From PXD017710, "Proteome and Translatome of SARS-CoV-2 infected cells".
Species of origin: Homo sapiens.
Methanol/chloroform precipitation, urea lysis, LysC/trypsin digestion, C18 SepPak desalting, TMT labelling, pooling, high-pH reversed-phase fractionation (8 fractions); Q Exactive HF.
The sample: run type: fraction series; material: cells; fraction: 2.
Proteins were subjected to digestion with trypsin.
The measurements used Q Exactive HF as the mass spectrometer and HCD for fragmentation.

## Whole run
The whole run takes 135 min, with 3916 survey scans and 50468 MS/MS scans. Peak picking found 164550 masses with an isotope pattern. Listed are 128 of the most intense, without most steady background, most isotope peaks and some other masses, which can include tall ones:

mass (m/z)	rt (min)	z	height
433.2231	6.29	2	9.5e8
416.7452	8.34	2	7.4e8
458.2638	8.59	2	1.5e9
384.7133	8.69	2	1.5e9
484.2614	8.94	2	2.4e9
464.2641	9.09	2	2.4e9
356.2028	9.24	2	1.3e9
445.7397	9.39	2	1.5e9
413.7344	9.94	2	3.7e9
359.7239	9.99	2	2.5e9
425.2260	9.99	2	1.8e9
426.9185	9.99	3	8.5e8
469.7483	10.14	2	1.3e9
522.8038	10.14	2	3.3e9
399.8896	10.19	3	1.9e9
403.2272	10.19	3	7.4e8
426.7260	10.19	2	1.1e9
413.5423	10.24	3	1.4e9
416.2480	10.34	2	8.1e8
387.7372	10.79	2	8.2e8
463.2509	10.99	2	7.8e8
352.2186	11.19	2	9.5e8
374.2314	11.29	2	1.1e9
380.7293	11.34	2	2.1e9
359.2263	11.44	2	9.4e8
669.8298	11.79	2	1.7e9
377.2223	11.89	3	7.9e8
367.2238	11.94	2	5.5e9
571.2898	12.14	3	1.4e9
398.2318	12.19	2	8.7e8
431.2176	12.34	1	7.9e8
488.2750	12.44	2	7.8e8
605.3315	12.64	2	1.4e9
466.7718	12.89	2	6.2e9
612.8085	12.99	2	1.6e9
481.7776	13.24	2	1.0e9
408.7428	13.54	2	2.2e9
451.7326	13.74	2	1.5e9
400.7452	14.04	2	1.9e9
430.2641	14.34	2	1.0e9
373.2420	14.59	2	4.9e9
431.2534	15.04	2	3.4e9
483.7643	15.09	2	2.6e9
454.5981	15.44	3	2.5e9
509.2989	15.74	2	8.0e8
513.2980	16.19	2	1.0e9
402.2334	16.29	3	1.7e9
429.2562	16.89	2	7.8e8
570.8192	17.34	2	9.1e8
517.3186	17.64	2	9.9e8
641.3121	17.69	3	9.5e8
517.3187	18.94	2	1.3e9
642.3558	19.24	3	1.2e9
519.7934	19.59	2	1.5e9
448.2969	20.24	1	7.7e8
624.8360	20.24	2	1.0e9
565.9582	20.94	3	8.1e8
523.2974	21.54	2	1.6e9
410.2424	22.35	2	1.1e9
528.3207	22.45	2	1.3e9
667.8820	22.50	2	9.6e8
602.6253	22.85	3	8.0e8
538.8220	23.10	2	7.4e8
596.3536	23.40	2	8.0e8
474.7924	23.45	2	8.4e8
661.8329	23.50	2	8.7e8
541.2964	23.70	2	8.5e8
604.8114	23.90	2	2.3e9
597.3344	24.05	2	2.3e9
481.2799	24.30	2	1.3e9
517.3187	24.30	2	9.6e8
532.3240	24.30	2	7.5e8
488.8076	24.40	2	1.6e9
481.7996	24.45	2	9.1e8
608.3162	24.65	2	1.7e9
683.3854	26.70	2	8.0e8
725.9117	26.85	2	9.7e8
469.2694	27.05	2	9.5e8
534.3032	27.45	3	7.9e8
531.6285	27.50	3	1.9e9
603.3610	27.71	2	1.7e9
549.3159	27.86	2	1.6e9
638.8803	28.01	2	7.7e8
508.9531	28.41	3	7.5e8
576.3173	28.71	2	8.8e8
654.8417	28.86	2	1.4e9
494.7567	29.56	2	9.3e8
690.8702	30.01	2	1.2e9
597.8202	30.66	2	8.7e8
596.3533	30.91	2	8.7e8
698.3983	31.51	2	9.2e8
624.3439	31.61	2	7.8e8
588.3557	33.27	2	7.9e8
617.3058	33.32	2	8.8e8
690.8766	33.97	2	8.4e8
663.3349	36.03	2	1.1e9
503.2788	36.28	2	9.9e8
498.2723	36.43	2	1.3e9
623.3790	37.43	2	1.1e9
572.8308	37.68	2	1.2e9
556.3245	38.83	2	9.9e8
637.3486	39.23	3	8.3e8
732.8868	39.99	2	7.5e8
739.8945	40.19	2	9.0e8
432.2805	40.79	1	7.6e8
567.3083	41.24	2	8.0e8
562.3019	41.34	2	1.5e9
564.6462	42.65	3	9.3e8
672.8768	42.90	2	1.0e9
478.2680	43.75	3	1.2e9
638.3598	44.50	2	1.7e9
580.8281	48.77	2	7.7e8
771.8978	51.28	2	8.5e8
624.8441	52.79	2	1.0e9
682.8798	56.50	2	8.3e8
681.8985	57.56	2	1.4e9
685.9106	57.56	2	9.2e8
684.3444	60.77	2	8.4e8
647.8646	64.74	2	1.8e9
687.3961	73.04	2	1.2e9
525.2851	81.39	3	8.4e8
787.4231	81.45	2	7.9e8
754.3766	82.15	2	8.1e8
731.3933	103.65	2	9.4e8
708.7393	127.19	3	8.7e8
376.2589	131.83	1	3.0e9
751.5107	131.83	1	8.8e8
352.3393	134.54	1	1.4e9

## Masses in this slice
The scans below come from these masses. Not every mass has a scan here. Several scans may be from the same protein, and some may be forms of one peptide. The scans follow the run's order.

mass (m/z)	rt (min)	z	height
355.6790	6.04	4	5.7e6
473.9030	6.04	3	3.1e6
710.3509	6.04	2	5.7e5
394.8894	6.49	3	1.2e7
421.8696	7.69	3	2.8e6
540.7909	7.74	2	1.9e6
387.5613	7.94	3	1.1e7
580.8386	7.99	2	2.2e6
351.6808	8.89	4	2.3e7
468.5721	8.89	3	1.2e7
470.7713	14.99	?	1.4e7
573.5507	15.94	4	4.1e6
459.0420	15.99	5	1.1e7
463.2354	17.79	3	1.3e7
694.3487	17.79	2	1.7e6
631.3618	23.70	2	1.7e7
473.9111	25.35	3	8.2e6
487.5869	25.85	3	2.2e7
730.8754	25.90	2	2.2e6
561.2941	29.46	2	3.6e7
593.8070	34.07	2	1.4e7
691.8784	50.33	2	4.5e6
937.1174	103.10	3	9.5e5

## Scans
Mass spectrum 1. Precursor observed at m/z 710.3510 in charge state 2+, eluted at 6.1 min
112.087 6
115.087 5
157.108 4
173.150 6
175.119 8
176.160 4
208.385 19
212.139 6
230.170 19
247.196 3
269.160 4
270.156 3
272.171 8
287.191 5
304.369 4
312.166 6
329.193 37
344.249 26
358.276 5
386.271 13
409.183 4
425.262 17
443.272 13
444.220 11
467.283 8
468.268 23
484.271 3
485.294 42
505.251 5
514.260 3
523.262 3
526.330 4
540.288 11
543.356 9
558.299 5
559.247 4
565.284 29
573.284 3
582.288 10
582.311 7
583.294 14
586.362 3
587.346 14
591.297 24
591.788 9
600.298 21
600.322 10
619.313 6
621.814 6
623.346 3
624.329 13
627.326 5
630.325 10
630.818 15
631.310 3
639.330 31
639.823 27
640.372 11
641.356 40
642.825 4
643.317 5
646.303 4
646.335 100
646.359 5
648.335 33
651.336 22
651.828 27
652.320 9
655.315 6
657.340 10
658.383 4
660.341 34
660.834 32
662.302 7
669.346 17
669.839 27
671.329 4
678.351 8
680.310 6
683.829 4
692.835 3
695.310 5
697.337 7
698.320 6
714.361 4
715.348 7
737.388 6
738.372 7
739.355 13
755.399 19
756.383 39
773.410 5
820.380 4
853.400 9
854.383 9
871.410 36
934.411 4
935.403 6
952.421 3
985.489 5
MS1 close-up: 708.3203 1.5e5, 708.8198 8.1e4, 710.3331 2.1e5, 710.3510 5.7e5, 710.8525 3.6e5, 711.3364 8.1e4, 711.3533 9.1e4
Peptide candidates: {"[+229.1629]-RGM[+15.9949]DDDRGPR": 0.99}
Annotated peaks: 112.087 (Imm-R-17), 157.108 (y1-18), 175.119 (y1), 230.170 (whole tag), 272.171 (y2), 312.166 (y3-17), 329.193 (y3), 358.276 (a1), 386.271 (b1), 467.283 (y4-18), 468.268 (y4-17), 485.294 (y4), 526.330 (b3-64), 582.311 (y5-18), 583.294 (y5-17), 600.322 (y5), 641.356 (b4-64), 678.351 (precursor-64^2), 697.337 (y6-18), 698.320 (y6-17), 715.348 (y6), 756.383 (b5-64), 820.380 (b5), 871.410 (b6-64), 935.403 (b6)

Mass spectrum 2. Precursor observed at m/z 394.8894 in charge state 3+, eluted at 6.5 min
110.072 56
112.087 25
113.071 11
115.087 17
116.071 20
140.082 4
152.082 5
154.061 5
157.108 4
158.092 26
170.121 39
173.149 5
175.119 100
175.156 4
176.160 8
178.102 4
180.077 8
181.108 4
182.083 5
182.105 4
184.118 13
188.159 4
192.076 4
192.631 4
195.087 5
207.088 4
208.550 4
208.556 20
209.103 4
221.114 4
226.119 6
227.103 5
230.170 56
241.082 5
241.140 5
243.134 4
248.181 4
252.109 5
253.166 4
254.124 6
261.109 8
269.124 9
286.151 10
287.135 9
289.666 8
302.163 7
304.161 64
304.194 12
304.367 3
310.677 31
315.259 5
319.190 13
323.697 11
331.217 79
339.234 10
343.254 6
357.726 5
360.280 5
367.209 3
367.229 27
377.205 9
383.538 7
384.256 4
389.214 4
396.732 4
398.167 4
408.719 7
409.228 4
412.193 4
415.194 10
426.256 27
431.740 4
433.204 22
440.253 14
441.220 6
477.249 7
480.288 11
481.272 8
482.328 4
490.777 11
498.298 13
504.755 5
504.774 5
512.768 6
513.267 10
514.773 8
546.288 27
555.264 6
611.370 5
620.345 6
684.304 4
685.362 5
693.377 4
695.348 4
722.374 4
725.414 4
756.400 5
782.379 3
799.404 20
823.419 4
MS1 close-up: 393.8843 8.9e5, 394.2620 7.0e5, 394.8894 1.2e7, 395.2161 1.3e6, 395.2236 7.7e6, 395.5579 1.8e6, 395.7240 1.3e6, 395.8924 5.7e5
Peptide candidates: {"[+229.1629]-HNRLEER": 0.99}
Annotated peaks: 110.072 (Imm-H), 112.087 (Imm-R-17), 157.108 (y1-18), 158.092 (y1-17), 175.119 (y1), 184.118 (b1^2), 230.170 (whole tag), 241.140 (b2^2), 243.134 (internal LE), 286.151 (y2-18), 287.135 (y2-17), 304.161 (y2), 310.677 (b3-17^2), 319.190 (b3^2), 339.234 (a1), 367.229 (b1), 389.214 (precursor-17^3), 408.719 (y6^2), 415.194 (y3-18), 431.740 (b5-17^2), 433.204 (y3), 440.253 (b5^2), 481.272 (b2), 504.774 (b6^2), 546.288 (y4), 620.345 (b3-17), 685.362 (y5-17), 799.404 (y6-17)

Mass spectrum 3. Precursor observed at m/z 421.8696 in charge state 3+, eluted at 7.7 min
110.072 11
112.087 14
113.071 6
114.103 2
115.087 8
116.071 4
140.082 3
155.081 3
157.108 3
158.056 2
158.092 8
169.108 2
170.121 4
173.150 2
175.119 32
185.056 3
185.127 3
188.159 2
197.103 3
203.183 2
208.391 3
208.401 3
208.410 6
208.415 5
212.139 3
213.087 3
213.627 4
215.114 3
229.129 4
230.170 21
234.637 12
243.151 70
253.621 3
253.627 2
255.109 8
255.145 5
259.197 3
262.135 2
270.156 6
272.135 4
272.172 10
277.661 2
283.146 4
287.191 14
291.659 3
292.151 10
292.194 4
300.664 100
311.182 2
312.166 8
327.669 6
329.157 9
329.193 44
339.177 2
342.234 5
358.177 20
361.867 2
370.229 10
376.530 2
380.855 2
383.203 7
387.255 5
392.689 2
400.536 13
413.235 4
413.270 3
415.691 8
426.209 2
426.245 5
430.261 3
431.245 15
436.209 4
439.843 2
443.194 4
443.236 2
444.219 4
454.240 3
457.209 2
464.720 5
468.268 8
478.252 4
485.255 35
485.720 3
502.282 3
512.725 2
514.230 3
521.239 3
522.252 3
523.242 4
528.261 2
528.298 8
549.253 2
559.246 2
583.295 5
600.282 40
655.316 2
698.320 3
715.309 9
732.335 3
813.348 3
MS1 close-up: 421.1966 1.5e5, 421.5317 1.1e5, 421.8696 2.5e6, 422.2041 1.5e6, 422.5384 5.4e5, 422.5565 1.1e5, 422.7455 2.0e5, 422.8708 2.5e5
Against scan 1, the neutral mass is about 156.10 Da lighter. Shared peaks include scan 1's y1, y2 and y3.
Peptide candidates: {"[+229.1629]-GM[+15.9949]DDDRGPR": 0.99}
Annotated peaks: 112.087 (Imm-R-17), 155.081 (internal GP), 157.108 (y1-18), 158.092 (y1-17), 175.119 (y1), 230.170 (whole tag), 234.637 (y4-17^2), 243.151 (y4^2), 255.145 (y2-17), 259.197 (a1), 272.135 (internal DR), 272.172 (y2), 287.191 (b1), 291.659 (y5-18^2), 292.151 (y5-17^2), 300.664 (y5^2), 311.182 (y3-18), 312.166 (y3-17), 329.157 (internal DRG), 329.193 (y3), 358.177 (y6^2), 370.229 (b2-64), 400.536 (precursor-64^3), 415.691 (y7^2), 426.209 (internal DRGP), 468.268 (y4-17), 485.255 (b3-64), 549.253 (b3), 583.295 (y5-17), 600.282 (b4-64), 698.320 (y6-17), 715.309 (b5-64), 813.348 (y7-17)

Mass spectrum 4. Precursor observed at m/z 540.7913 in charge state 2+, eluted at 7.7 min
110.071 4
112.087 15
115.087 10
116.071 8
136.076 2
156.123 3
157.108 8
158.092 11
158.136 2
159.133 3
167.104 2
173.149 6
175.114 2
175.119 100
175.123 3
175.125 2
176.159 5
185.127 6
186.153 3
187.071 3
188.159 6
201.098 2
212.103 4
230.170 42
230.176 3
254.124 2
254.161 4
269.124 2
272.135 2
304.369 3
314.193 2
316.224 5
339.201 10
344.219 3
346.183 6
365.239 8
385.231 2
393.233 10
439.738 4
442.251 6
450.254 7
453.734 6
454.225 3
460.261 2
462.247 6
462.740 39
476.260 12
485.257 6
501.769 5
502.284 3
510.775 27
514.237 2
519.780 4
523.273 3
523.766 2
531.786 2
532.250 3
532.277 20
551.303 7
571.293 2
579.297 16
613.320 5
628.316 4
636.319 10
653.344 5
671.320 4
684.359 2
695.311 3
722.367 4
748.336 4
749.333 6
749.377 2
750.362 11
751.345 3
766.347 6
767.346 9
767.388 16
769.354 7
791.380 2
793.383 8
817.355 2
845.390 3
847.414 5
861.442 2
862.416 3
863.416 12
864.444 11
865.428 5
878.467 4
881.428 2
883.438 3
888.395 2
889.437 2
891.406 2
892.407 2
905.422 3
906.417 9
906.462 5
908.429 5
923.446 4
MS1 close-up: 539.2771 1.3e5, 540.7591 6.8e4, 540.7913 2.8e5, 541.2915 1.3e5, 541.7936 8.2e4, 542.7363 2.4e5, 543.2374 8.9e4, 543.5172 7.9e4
Peptide candidates: {"[+229.1629]-YGEGNRR": 0.65, "anything else": 0.35}
Annotated peaks: 112.087 (Imm-R-17), 136.076 (Imm-Y), 157.108 (y1-18), 158.092 (y1-17), 175.119 (y1), 230.170 (whole tag), 314.193 (y2-17), 365.239 (a1), 393.233 (b1), 450.254 (b2), 453.734 (b6^2), 485.257 (y4-17), 502.284 (y4), 531.786 (precursor-18^2), 532.277 (precursor-17^2), 551.303 (a3), 579.297 (b3), 613.320 (y5-18), 636.319 (b4), 671.320 (y6-17), 722.367 (a5), 750.362 (b5), 878.467 (a6), 889.437 (b6-17), 906.462 (b6)

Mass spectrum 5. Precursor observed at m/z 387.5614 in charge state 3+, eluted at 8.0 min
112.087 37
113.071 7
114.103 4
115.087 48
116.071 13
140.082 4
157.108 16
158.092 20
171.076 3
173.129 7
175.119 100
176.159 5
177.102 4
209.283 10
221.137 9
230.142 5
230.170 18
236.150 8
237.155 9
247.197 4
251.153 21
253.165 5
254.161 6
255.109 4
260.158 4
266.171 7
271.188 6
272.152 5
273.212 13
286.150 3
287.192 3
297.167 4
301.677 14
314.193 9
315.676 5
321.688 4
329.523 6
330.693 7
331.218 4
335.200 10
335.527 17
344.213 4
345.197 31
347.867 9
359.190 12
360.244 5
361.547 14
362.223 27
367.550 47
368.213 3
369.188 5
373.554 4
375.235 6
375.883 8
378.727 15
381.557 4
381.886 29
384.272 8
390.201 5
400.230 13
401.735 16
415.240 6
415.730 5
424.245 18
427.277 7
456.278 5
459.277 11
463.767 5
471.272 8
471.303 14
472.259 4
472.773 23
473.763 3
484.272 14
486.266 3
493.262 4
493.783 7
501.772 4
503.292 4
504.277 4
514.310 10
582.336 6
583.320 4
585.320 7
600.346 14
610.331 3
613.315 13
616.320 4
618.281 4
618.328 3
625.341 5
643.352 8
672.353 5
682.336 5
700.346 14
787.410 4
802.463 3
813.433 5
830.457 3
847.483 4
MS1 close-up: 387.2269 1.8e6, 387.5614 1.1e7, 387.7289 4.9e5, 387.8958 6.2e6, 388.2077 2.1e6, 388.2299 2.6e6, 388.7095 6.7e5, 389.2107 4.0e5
Peptide candidates: {"[+229.1629]-DRESLRR": 0.99}
Annotated peaks: 112.087 (Imm-R-17), 157.108 (y1-18), 158.092 (y1-17), 175.119 (y1), 230.170 (whole tag), 251.153 (b2^2), 266.171 (y4^2), 314.193 (y2-17), 315.676 (b3^2), 321.688 (y5-18^2), 330.693 (y5^2), 331.218 (y2), 345.197 (b1), 359.190 (b4^2), 381.557 (precursor-18^3), 381.886 (precursor-17^3), 400.230 (y6-17^2), 415.730 (b5^2), 427.277 (y3-17), 484.272 (b2-17), 486.266 (internal RESL), 493.783 (b6^2), 514.310 (y4-17), 613.315 (b3-17), 643.352 (y5-17), 700.346 (b4-17), 802.463 (a5), 813.433 (b5-17), 830.457 (b5)

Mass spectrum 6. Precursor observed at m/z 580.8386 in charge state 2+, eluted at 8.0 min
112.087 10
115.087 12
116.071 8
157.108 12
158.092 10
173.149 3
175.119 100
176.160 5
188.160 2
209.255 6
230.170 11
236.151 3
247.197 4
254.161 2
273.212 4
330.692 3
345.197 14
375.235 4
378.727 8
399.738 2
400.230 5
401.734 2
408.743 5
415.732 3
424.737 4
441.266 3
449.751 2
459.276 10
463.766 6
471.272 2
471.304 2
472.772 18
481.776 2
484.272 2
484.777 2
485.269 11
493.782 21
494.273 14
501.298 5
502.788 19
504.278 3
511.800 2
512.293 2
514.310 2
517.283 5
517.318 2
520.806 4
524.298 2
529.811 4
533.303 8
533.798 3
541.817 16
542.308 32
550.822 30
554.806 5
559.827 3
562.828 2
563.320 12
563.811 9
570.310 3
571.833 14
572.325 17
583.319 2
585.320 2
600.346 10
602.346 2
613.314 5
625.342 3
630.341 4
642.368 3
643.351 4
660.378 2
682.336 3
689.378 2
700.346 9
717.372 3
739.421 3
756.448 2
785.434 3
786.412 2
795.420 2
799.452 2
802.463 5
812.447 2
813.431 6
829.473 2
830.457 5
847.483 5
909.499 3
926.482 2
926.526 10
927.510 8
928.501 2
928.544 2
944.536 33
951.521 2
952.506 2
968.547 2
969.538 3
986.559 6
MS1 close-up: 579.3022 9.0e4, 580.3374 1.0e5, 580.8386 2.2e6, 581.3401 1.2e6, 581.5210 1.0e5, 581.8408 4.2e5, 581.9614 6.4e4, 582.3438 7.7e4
The same neutral mass as scan 5, in a different charge state and at about the same time. The peaks in common include scan 5's b1, b5, b5^2, b6^2, y1 and y5^2.
Peptide candidates: {"[+229.1629]-DRESLRR": 0.95}
Annotated peaks: 112.087 (Imm-R-17), 157.108 (y1-18), 158.092 (y1-17), 175.119 (y1), 230.170 (whole tag), 330.692 (y5^2), 345.197 (b1), 399.738 (y6-18^2), 400.230 (y6-17^2), 408.743 (y6^2), 415.732 (b5^2), 484.272 (b2-17), 484.777 (b6-18^2), 485.269 (b6-17^2), 493.782 (b6^2), 501.298 (b2), 514.310 (y4-17), 571.833 (precursor-18^2), 572.325 (precursor-17^2), 602.346 (a3), 613.314 (b3-17), 630.341 (b3), 642.368 (y5-18), 643.351 (y5-17), 660.378 (y5), 689.378 (a4), 700.346 (b4-17), 717.372 (b4), 799.452 (y6-17), 802.463 (a5), 812.447 (b5-18), 813.431 (b5-17), 830.457 (b5), 968.547 (b6-18), 969.538 (b6-17), 986.559 (b6)

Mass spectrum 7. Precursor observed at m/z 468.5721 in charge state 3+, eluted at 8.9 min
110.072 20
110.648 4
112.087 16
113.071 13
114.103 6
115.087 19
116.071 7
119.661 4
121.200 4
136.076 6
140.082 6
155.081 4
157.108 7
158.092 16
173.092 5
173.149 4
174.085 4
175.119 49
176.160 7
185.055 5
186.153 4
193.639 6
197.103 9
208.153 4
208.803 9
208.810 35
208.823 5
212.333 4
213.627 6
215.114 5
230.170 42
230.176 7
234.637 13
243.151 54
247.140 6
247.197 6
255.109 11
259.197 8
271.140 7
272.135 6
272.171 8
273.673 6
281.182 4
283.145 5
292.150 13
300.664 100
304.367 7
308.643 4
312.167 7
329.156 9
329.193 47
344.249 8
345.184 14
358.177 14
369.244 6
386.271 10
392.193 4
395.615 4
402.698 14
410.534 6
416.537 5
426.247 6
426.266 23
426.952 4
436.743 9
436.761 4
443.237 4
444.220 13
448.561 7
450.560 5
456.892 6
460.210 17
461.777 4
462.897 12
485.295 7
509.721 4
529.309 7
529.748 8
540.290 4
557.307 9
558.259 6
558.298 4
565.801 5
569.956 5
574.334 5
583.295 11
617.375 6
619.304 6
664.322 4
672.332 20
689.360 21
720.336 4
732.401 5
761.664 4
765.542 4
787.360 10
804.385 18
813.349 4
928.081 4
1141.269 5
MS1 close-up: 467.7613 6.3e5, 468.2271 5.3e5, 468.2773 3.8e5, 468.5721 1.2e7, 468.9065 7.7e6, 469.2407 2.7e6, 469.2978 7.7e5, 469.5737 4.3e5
Compared with scan 1, the neutral mass is about 15.99 Da lighter. Shared peaks include that scan's b1, y1, y2, y3 and y4. Shifted by that mass: that scan's b5 to 804.385.
Peptide candidates: {"[+229.1629]-RGMDDDRGPR": 0.99}
Annotated peaks: 112.087 (Imm-R-17), 155.081 (internal GP), 157.108 (y1-18), 158.092 (y1-17), 175.119 (y1), 193.639 (b1^2), 230.170 (whole tag), 234.637 (y4-17^2), 243.151 (y4^2), 272.135 (internal DR), 272.171 (y2), 292.150 (y5-17^2), 300.664 (y5^2), 312.167 (y3-17), 329.156 (internal DRG), 329.193 (y3), 345.184 (b4^2), 358.177 (y6^2), 386.271 (b1), 402.698 (b5^2), 426.266 (b2-17), 460.210 (b6^2), 462.897 (precursor-17^3), 485.295 (y4), 509.721 (y9^2), 529.748 (b7-17^2), 557.307 (b3-17), 558.259 (b8-17^2), 574.334 (b3), 583.295 (y5-17), 672.332 (b4-17), 689.360 (b4), 787.360 (b5-17), 804.385 (b5), 813.349 (y7-17)

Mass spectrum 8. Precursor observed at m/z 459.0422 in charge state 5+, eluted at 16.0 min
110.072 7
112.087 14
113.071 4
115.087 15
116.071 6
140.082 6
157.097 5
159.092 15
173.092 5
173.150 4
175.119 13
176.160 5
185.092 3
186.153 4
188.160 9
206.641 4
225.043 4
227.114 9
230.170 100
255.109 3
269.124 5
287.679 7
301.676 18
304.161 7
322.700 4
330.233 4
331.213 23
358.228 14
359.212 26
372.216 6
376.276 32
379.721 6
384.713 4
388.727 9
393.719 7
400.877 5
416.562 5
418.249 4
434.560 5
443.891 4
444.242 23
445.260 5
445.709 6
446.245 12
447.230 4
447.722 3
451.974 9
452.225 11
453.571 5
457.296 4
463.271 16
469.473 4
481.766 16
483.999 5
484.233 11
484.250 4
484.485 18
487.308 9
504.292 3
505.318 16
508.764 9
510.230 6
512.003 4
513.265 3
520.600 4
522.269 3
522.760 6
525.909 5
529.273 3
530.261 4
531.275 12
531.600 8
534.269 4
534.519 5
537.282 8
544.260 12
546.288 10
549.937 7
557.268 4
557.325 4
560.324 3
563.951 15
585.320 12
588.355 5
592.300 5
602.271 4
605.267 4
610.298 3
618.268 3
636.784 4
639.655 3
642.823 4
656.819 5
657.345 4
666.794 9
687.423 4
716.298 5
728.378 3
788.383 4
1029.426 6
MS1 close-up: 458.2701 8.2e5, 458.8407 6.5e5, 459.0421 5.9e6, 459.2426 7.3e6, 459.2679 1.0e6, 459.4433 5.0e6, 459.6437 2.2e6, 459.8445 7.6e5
Peptide candidates: {"[+229.1629]-ESRPSEEREWDREK[+229.1629]": 0.99}
Annotated peaks: 112.087 (Imm-R-17), 159.092 (Imm-W), 230.170 (whole tag), 301.676 (b3^2), 322.700 (y3-17^2), 331.213 (y3^2), 359.212 (b1), 376.276 (y1), 379.721 (y4-18^2), 384.713 (b5-18^2), 388.727 (y4^2), 393.719 (b5^2), 400.877 (b8^3), 416.562 (y7^3), 418.249 (a2), 443.891 (b9^3), 446.245 (b2), 481.766 (y5^2), 487.308 (y2-18), 505.318 (y2), 522.760 (b7^2), 531.600 (y10^3), 537.282 (y6-18^2), 544.260 (b11^3), 546.288 (y6^2), 563.951 (y11^3), 585.320 (b3-17), 592.300 (b8-17^2), 656.819 (b9-17^2), 788.383 (y10-17^2)

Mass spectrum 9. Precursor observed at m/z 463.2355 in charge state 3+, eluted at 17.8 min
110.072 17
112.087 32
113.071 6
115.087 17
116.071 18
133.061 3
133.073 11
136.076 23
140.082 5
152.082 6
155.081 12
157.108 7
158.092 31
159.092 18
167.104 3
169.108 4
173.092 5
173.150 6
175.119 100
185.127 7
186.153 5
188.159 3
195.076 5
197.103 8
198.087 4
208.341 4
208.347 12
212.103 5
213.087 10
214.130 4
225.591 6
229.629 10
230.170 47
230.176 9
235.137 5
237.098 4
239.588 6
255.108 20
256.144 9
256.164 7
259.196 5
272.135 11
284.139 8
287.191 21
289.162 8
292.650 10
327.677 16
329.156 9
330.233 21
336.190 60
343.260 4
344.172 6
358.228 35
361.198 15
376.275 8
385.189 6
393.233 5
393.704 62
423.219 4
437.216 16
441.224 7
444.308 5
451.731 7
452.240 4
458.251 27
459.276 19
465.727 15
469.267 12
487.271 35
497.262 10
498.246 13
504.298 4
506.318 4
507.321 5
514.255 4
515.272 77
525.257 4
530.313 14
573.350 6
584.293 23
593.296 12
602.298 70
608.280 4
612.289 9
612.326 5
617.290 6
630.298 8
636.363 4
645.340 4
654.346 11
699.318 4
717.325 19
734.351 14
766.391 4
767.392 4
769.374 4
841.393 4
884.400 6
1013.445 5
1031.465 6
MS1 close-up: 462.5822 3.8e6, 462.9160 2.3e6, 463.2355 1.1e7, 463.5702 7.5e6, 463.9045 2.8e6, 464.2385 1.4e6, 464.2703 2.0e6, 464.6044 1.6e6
Peptide candidates: {"[+229.1629]-GAEDDRGPWR": 0.99}
Annotated peaks: 112.087 (Imm-R-17), 155.081 (internal GP), 157.108 (y1-18), 158.092 (y1-17), 159.092 (Imm-W), 175.119 (y1), 214.130 (internal RG), 229.629 (y3^2), 230.170 (whole tag), 256.144 (internal PW-28), 259.196 (a1), 272.135 (internal DR), 284.139 (internal PW), 287.191 (b1), 327.677 (y5-17^2), 329.156 (internal DRG), 330.233 (a2), 336.190 (y5^2), 344.172 (y2-17), 358.228 (b2), 361.198 (y2), 385.189 (y6-17^2), 393.704 (y6^2), 437.216 (b6^2), 441.224 (y3-17), 458.251 (y3), 459.276 (a3), 465.727 (b7^2), 487.271 (b3), 497.262 (y4-18), 498.246 (y4-17), 514.255 (b8^2), 515.272 (y4), 584.293 (b4-18), 602.298 (b4), 654.346 (y5-17), 699.318 (b5-18), 717.325 (b5), 769.374 (y6-17), 884.400 (y7-17), 1013.445 (y8-17)

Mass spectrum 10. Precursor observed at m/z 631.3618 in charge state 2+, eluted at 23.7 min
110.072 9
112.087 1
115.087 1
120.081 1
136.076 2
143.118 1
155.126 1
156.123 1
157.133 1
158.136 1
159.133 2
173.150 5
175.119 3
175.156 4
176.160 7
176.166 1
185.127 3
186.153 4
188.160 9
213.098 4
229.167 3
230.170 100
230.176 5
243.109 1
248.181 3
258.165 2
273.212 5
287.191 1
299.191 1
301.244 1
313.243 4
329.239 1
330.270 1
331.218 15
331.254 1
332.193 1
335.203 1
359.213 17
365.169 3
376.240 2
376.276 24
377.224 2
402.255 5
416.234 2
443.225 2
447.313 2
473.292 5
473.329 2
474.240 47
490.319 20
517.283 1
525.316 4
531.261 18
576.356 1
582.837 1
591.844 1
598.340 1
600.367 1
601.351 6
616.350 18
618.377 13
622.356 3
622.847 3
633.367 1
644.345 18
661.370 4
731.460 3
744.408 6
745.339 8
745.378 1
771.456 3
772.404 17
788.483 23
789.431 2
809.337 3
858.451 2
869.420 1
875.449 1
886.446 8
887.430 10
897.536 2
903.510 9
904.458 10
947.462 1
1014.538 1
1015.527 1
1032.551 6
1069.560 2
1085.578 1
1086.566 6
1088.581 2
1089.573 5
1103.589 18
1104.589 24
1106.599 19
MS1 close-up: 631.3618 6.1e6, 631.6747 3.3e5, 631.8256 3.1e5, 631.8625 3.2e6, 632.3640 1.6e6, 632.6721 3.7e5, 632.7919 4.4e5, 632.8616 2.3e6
Peptide candidates: {"[+229.1629]-EDGLQNK[+229.1629]": 0.99}
Annotated peaks: 230.170 (whole tag), 243.109 (internal QN), 331.218 (a1), 359.213 (b1), 376.276 (y1), 473.292 (y2-17), 474.240 (b2), 490.319 (y2), 531.261 (b3), 600.367 (y3-18), 601.351 (y3-17), 616.350 (a4), 618.377 (y3), 622.356 (precursor-18^2), 622.847 (precursor-17^2), 644.345 (b4), 731.460 (y4), 744.408 (a5), 771.456 (y5-17), 772.404 (b5), 788.483 (y5), 858.451 (a6), 869.420 (b6-17), 886.446 (b6), 903.510 (y6)

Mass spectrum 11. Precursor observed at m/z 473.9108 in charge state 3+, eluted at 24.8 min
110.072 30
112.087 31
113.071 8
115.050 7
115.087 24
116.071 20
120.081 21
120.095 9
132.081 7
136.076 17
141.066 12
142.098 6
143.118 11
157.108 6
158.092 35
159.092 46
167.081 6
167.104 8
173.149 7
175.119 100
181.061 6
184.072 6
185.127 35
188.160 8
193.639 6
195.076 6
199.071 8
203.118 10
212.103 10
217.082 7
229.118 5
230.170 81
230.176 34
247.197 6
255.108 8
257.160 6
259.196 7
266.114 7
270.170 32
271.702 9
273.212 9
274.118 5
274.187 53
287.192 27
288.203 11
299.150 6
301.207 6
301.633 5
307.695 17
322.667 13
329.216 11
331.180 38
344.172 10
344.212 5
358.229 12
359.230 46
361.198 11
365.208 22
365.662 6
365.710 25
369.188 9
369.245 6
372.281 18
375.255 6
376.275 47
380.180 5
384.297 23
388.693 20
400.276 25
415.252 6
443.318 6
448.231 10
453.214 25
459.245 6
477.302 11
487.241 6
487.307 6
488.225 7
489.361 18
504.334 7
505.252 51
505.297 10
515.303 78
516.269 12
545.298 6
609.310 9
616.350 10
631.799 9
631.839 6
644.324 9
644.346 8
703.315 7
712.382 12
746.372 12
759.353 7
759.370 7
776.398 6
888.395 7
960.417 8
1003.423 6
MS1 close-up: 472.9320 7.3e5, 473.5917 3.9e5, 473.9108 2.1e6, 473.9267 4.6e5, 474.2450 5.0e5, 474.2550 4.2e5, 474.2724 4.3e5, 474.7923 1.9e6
Peptide candidates: {"[+229.1629]-GLDEDRGSWR": 0.99}
Annotated peaks: 112.087 (Imm-R-17), 157.108 (y1-18), 158.092 (y1-17), 159.092 (Imm-W), 175.119 (y1), 230.170 (whole tag), 259.196 (a1), 287.192 (b1), 322.667 (y5-17^2), 331.180 (y5^2), 344.172 (y2-17), 361.198 (y2), 372.281 (a2), 380.180 (y6-17^2), 388.693 (y6^2), 400.276 (b2), 448.231 (y3), 453.214 (y7^2), 487.241 (y4-18), 487.307 (a3), 488.225 (y4-17), 505.252 (y4), 515.303 (b3), 616.350 (a4), 644.324 (y5-17), 644.346 (b4), 759.353 (y6-17), 759.370 (b5), 888.395 (y7-17), 1003.423 (y8-17)

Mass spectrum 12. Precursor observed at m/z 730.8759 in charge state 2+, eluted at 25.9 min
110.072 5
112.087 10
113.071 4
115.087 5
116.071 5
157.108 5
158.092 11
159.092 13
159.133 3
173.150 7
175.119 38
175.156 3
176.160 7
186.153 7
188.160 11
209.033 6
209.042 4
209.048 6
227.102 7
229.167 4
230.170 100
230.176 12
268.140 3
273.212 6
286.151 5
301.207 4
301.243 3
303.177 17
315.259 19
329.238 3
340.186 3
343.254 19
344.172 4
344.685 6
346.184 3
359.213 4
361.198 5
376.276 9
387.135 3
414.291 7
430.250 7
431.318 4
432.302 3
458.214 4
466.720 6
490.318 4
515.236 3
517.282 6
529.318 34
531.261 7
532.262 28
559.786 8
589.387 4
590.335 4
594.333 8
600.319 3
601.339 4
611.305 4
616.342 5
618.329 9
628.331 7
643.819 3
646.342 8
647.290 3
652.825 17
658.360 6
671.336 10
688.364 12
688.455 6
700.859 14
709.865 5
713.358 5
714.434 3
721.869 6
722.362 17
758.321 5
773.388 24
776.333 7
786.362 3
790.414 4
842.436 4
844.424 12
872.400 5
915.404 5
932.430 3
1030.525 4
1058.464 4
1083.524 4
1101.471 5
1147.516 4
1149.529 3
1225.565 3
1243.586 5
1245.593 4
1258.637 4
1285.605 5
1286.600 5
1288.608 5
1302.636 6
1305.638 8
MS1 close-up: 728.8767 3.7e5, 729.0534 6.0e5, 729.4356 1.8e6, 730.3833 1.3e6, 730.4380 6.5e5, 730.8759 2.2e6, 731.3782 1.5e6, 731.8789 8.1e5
Peptide candidates: {"[+229.1629]-IADEDRGNWR": 0.99}
Annotated peaks: 112.087 (Imm-R-17), 157.108 (y1-18), 158.092 (y1-17), 159.092 (Imm-W), 175.119 (y1), 230.170 (whole tag), 315.259 (a1), 343.254 (b1), 344.172 (y2-17), 344.685 (y5^2), 361.198 (y2), 414.291 (b2), 458.214 (y3-17), 466.720 (y7^2), 515.236 (y4-17), 529.318 (b3), 532.262 (y4), 643.819 (b9^2), 658.360 (b4), 671.336 (y5-17), 688.364 (y5), 721.869 (precursor-18^2), 722.362 (precursor-17^2), 773.388 (b5), 786.362 (y6-17), 915.404 (y7-17), 932.430 (y7), 1083.524 (b8-17), 1101.471 (y9-17)

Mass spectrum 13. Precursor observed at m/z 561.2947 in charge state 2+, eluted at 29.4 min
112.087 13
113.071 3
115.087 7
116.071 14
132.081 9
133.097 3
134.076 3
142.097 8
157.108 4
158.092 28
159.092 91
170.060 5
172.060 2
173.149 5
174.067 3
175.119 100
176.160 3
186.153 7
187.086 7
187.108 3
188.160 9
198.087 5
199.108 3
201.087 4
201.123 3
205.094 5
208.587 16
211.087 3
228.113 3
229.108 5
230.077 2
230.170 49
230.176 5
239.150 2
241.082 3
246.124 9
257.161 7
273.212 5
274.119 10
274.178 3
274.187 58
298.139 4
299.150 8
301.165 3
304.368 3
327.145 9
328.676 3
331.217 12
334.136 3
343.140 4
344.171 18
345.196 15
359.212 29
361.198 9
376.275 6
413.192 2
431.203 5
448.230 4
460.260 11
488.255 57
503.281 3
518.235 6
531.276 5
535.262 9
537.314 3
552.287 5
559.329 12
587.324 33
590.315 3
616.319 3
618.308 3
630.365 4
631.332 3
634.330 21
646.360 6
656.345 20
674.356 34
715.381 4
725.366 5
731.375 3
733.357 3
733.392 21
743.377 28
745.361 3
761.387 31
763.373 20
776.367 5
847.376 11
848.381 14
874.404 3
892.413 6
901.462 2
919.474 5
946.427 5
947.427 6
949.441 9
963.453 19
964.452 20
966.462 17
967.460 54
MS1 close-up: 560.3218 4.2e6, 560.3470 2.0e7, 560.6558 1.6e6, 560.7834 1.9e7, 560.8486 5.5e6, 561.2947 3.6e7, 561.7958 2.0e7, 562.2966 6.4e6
Peptide candidates: {"[+229.1629]-EEVSSWR": 0.99}
Annotated peaks: 112.087 (Imm-R-17), 157.108 (y1-18), 158.092 (y1-17), 159.092 (Imm-W), 175.119 (y1), 187.108 (internal VS), 230.170 (whole tag), 246.124 (internal SW-28), 274.119 (internal SW), 331.217 (a1), 344.171 (y2-17), 359.212 (b1), 361.198 (y2), 431.203 (y3-17), 448.230 (y3), 460.260 (a2), 488.255 (b2), 518.235 (y4-17), 535.262 (y4), 552.287 (precursor-18^2), 559.329 (a3), 587.324 (b3), 616.319 (y5-18), 634.330 (y5), 646.360 (a4), 656.345 (b4-18), 674.356 (b4), 733.392 (a5), 743.377 (b5-18), 745.361 (y6-18), 761.387 (b5), 763.373 (y6)

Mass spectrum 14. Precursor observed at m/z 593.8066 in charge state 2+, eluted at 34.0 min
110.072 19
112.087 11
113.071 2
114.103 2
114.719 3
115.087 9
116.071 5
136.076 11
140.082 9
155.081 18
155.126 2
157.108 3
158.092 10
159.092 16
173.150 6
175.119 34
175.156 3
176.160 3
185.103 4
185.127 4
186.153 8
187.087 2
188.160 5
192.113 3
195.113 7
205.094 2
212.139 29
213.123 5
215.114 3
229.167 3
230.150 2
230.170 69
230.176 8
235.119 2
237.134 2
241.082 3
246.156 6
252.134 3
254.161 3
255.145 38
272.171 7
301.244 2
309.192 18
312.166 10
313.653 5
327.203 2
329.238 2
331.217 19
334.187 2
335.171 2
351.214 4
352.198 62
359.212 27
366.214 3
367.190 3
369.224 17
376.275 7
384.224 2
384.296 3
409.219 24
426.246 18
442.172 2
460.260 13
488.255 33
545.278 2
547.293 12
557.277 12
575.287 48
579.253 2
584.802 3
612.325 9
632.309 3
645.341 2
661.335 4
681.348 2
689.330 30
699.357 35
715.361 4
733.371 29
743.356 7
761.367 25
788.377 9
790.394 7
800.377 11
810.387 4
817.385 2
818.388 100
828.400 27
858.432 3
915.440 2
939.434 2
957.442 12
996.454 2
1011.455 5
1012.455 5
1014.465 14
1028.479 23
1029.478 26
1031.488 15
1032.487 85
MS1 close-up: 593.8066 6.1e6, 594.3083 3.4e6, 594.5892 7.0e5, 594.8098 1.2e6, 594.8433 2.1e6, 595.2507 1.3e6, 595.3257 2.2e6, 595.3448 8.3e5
Peptide candidates: {"[+229.1629]-EESWGPPR": 0.99}
Annotated peaks: 112.087 (Imm-R-17), 155.081 (internal GP), 157.108 (y1-18), 158.092 (y1-17), 159.092 (Imm-W), 175.119 (y1), 195.113 (internal PP), 230.170 (whole tag), 252.134 (internal GPP), 254.161 (y2-18), 255.145 (y2-17), 272.171 (y2), 331.217 (a1), 351.214 (y3-18), 352.198 (y3-17), 359.212 (b1), 369.224 (y3), 409.219 (y4-17), 426.246 (y4), 460.260 (a2), 488.255 (b2), 547.293 (a3), 557.277 (b3-18), 575.287 (b3), 584.802 (precursor-18^2), 612.325 (y5), 681.348 (y6-18), 699.357 (y6), 733.371 (a4), 743.356 (b4-18), 761.367 (b4), 790.394 (a5), 800.377 (b5-18), 810.387 (y7-18), 818.388 (b5), 828.400 (y7), 915.440 (b6)

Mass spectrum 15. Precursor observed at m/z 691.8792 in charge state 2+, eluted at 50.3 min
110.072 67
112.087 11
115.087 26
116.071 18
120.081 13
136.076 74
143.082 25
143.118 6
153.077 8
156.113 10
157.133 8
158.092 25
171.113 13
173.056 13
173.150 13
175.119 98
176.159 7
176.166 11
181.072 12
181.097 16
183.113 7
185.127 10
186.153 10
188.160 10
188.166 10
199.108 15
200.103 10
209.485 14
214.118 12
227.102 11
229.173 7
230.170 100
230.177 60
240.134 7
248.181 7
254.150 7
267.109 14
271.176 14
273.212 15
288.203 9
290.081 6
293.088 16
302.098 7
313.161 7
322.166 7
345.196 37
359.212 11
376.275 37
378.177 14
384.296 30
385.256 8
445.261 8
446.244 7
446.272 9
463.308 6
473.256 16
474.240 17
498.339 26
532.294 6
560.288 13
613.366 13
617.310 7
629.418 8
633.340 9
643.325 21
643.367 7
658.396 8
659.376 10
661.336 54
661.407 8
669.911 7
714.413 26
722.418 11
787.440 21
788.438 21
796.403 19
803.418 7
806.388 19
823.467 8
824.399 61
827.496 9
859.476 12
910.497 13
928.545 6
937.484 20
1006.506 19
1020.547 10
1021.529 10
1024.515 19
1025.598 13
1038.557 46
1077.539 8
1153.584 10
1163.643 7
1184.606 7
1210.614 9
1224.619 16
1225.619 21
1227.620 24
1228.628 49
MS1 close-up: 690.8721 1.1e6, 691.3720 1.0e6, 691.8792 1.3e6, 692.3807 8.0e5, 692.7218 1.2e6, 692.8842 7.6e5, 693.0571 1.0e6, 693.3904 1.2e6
Peptide candidates: {"[+229.1629]-DQSTYISAIR": 0.99}
Annotated peaks: 112.087 (Imm-R-17), 136.076 (Imm-Y), 158.092 (y1-17), 175.119 (y1), 230.170 (whole tag), 271.176 (y2-17), 288.203 (y2), 345.196 (b1), 445.261 (a2), 446.272 (y4), 473.256 (b2), 532.294 (a3), 560.288 (b3), 633.340 (a4), 643.325 (b4-18), 661.336 (b4), 722.418 (y6), 796.403 (a5), 806.388 (b5-18), 823.467 (y7), 824.399 (b5), 910.497 (y8), 937.484 (b6), 1006.506 (b7-18), 1020.547 (y9-18), 1021.529 (y9-17), 1024.515 (b7), 1038.557 (y9), 1077.539 (b8-18)

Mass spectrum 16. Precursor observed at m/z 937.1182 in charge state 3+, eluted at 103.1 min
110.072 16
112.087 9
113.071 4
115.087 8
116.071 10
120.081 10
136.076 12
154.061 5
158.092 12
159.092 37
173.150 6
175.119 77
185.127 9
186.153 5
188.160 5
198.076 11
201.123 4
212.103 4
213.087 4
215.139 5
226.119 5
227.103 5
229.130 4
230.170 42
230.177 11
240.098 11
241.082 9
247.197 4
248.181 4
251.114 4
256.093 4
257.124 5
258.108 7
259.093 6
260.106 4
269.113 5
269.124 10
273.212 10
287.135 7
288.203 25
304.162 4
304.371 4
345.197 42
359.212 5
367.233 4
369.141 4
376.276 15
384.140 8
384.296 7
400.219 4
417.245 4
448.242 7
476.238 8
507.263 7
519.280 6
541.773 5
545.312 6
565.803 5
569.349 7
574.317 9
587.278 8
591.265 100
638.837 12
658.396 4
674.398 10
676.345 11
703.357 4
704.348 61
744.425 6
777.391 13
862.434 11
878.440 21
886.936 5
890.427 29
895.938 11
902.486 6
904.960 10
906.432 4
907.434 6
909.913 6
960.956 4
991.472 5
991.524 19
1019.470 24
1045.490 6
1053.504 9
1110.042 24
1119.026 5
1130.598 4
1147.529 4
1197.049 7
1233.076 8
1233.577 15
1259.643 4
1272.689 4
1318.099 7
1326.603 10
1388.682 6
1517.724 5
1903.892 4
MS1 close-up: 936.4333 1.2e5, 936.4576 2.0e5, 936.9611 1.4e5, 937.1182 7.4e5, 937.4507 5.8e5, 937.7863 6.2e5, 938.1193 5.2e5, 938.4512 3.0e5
Peptide candidates: {"[+229.1629]-DMDLWEQQEEERITTMQLER": 0.99}
Annotated peaks: 112.087 (Imm-R-17), 158.092 (y1-17), 159.092 (Imm-W), 175.119 (y1), 215.139 (internal IT), 229.130 (internal QQ-28), 230.170 (whole tag), 240.098 (internal EQ-18), 241.082 (internal EE-18), 257.124 (internal QQ), 258.108 (internal EQ), 259.093 (internal EE), 260.106 (internal MQ), 287.135 (y2-17), 304.162 (y2), 345.197 (b1), 400.219 (y3-17), 417.245 (y3), 448.242 (a2), 476.238 (b2), 565.803 (y9-17^2), 574.317 (y9^2), 591.265 (b3), 638.837 (y10^2), 676.345 (y5), 703.357 (y11^2), 704.348 (b4), 777.391 (y6), 862.434 (a5), 878.440 (y7), 886.936 (y14-18^2), 890.427 (b5), 895.938 (y14^2), 909.913 (b12^2), 991.472 (a6), 991.524 (y8), 1019.470 (b6), 1053.504 (y16^2), 1110.042 (y17^2), 1130.598 (y9-17), 1147.529 (b7), 1197.049 (b17^2), 1233.076 (y19^2), 1233.577 (y19^2 isotope), 1259.643 (y10-17), 1388.682 (y11-17), 1517.724 (y12-17)

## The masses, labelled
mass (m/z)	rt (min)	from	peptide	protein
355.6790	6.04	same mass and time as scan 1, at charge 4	[+229.1629]-RGM[+15.9949]DDDRGPR	EIF3A
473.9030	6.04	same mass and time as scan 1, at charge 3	[+229.1629]-RGM[+15.9949]DDDRGPR	EIF3A
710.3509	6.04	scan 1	[+229.1629]-RGM[+15.9949]DDDRGPR	EIF3A
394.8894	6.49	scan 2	[+229.1629]-HNRLEER	EIF3A
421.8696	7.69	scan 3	[+229.1629]-GM[+15.9949]DDDRGPR	EIF3A
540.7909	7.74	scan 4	[+229.1629]-YGEGNRR (uncertain)	NXF1, if the peptide is right
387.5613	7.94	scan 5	[+229.1629]-DRESLRR	EIF3A
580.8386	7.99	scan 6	[+229.1629]-DRESLRR	EIF3A
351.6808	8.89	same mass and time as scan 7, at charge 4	[+229.1629]-RGMDDDRGPR	EIF3A
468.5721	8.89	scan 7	[+229.1629]-RGMDDDRGPR	EIF3A
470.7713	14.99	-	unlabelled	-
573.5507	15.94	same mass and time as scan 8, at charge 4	[+229.1629]-ESRPSEEREWDREK[+229.1629]	EIF3A
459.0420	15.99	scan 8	[+229.1629]-ESRPSEEREWDREK[+229.1629]	EIF3A
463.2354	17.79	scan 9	[+229.1629]-GAEDDRGPWR	EIF3A
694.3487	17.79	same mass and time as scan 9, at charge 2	[+229.1629]-GAEDDRGPWR	EIF3A
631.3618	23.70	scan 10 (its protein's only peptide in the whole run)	[+229.1629]-EDGLQNK[+229.1629]	SCYL2 (rests on one peptide)
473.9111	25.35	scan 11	[+229.1629]-GLDEDRGSWR	EIF3A
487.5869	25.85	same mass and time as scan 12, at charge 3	[+229.1629]-IADEDRGNWR	EIF3A
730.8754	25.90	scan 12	[+229.1629]-IADEDRGNWR	EIF3A
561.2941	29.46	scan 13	[+229.1629]-EEVSSWR	EIF3A
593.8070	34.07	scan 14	[+229.1629]-EESWGPPR	EIF3A
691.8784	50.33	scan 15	[+229.1629]-DQSTYISAIR	NXF1
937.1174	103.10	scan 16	[+229.1629]-DMDLWEQQEEERITTMQLER	EIF3A

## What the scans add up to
- Scans 1, 2, 3, 5, 6, 7, 8, 9, 11, 12, 13, 14 and 16: 11 peptides of Eukaryotic translation initiation factor 3 subunit A (EIF3A, Q14152). These scans cover residues 721-740, 788-794, 960-969, 1001-1010, 1021-1030, 1132-1141, 1186-1207, 1305-1311 and 1361-1367 of its 1382 residues.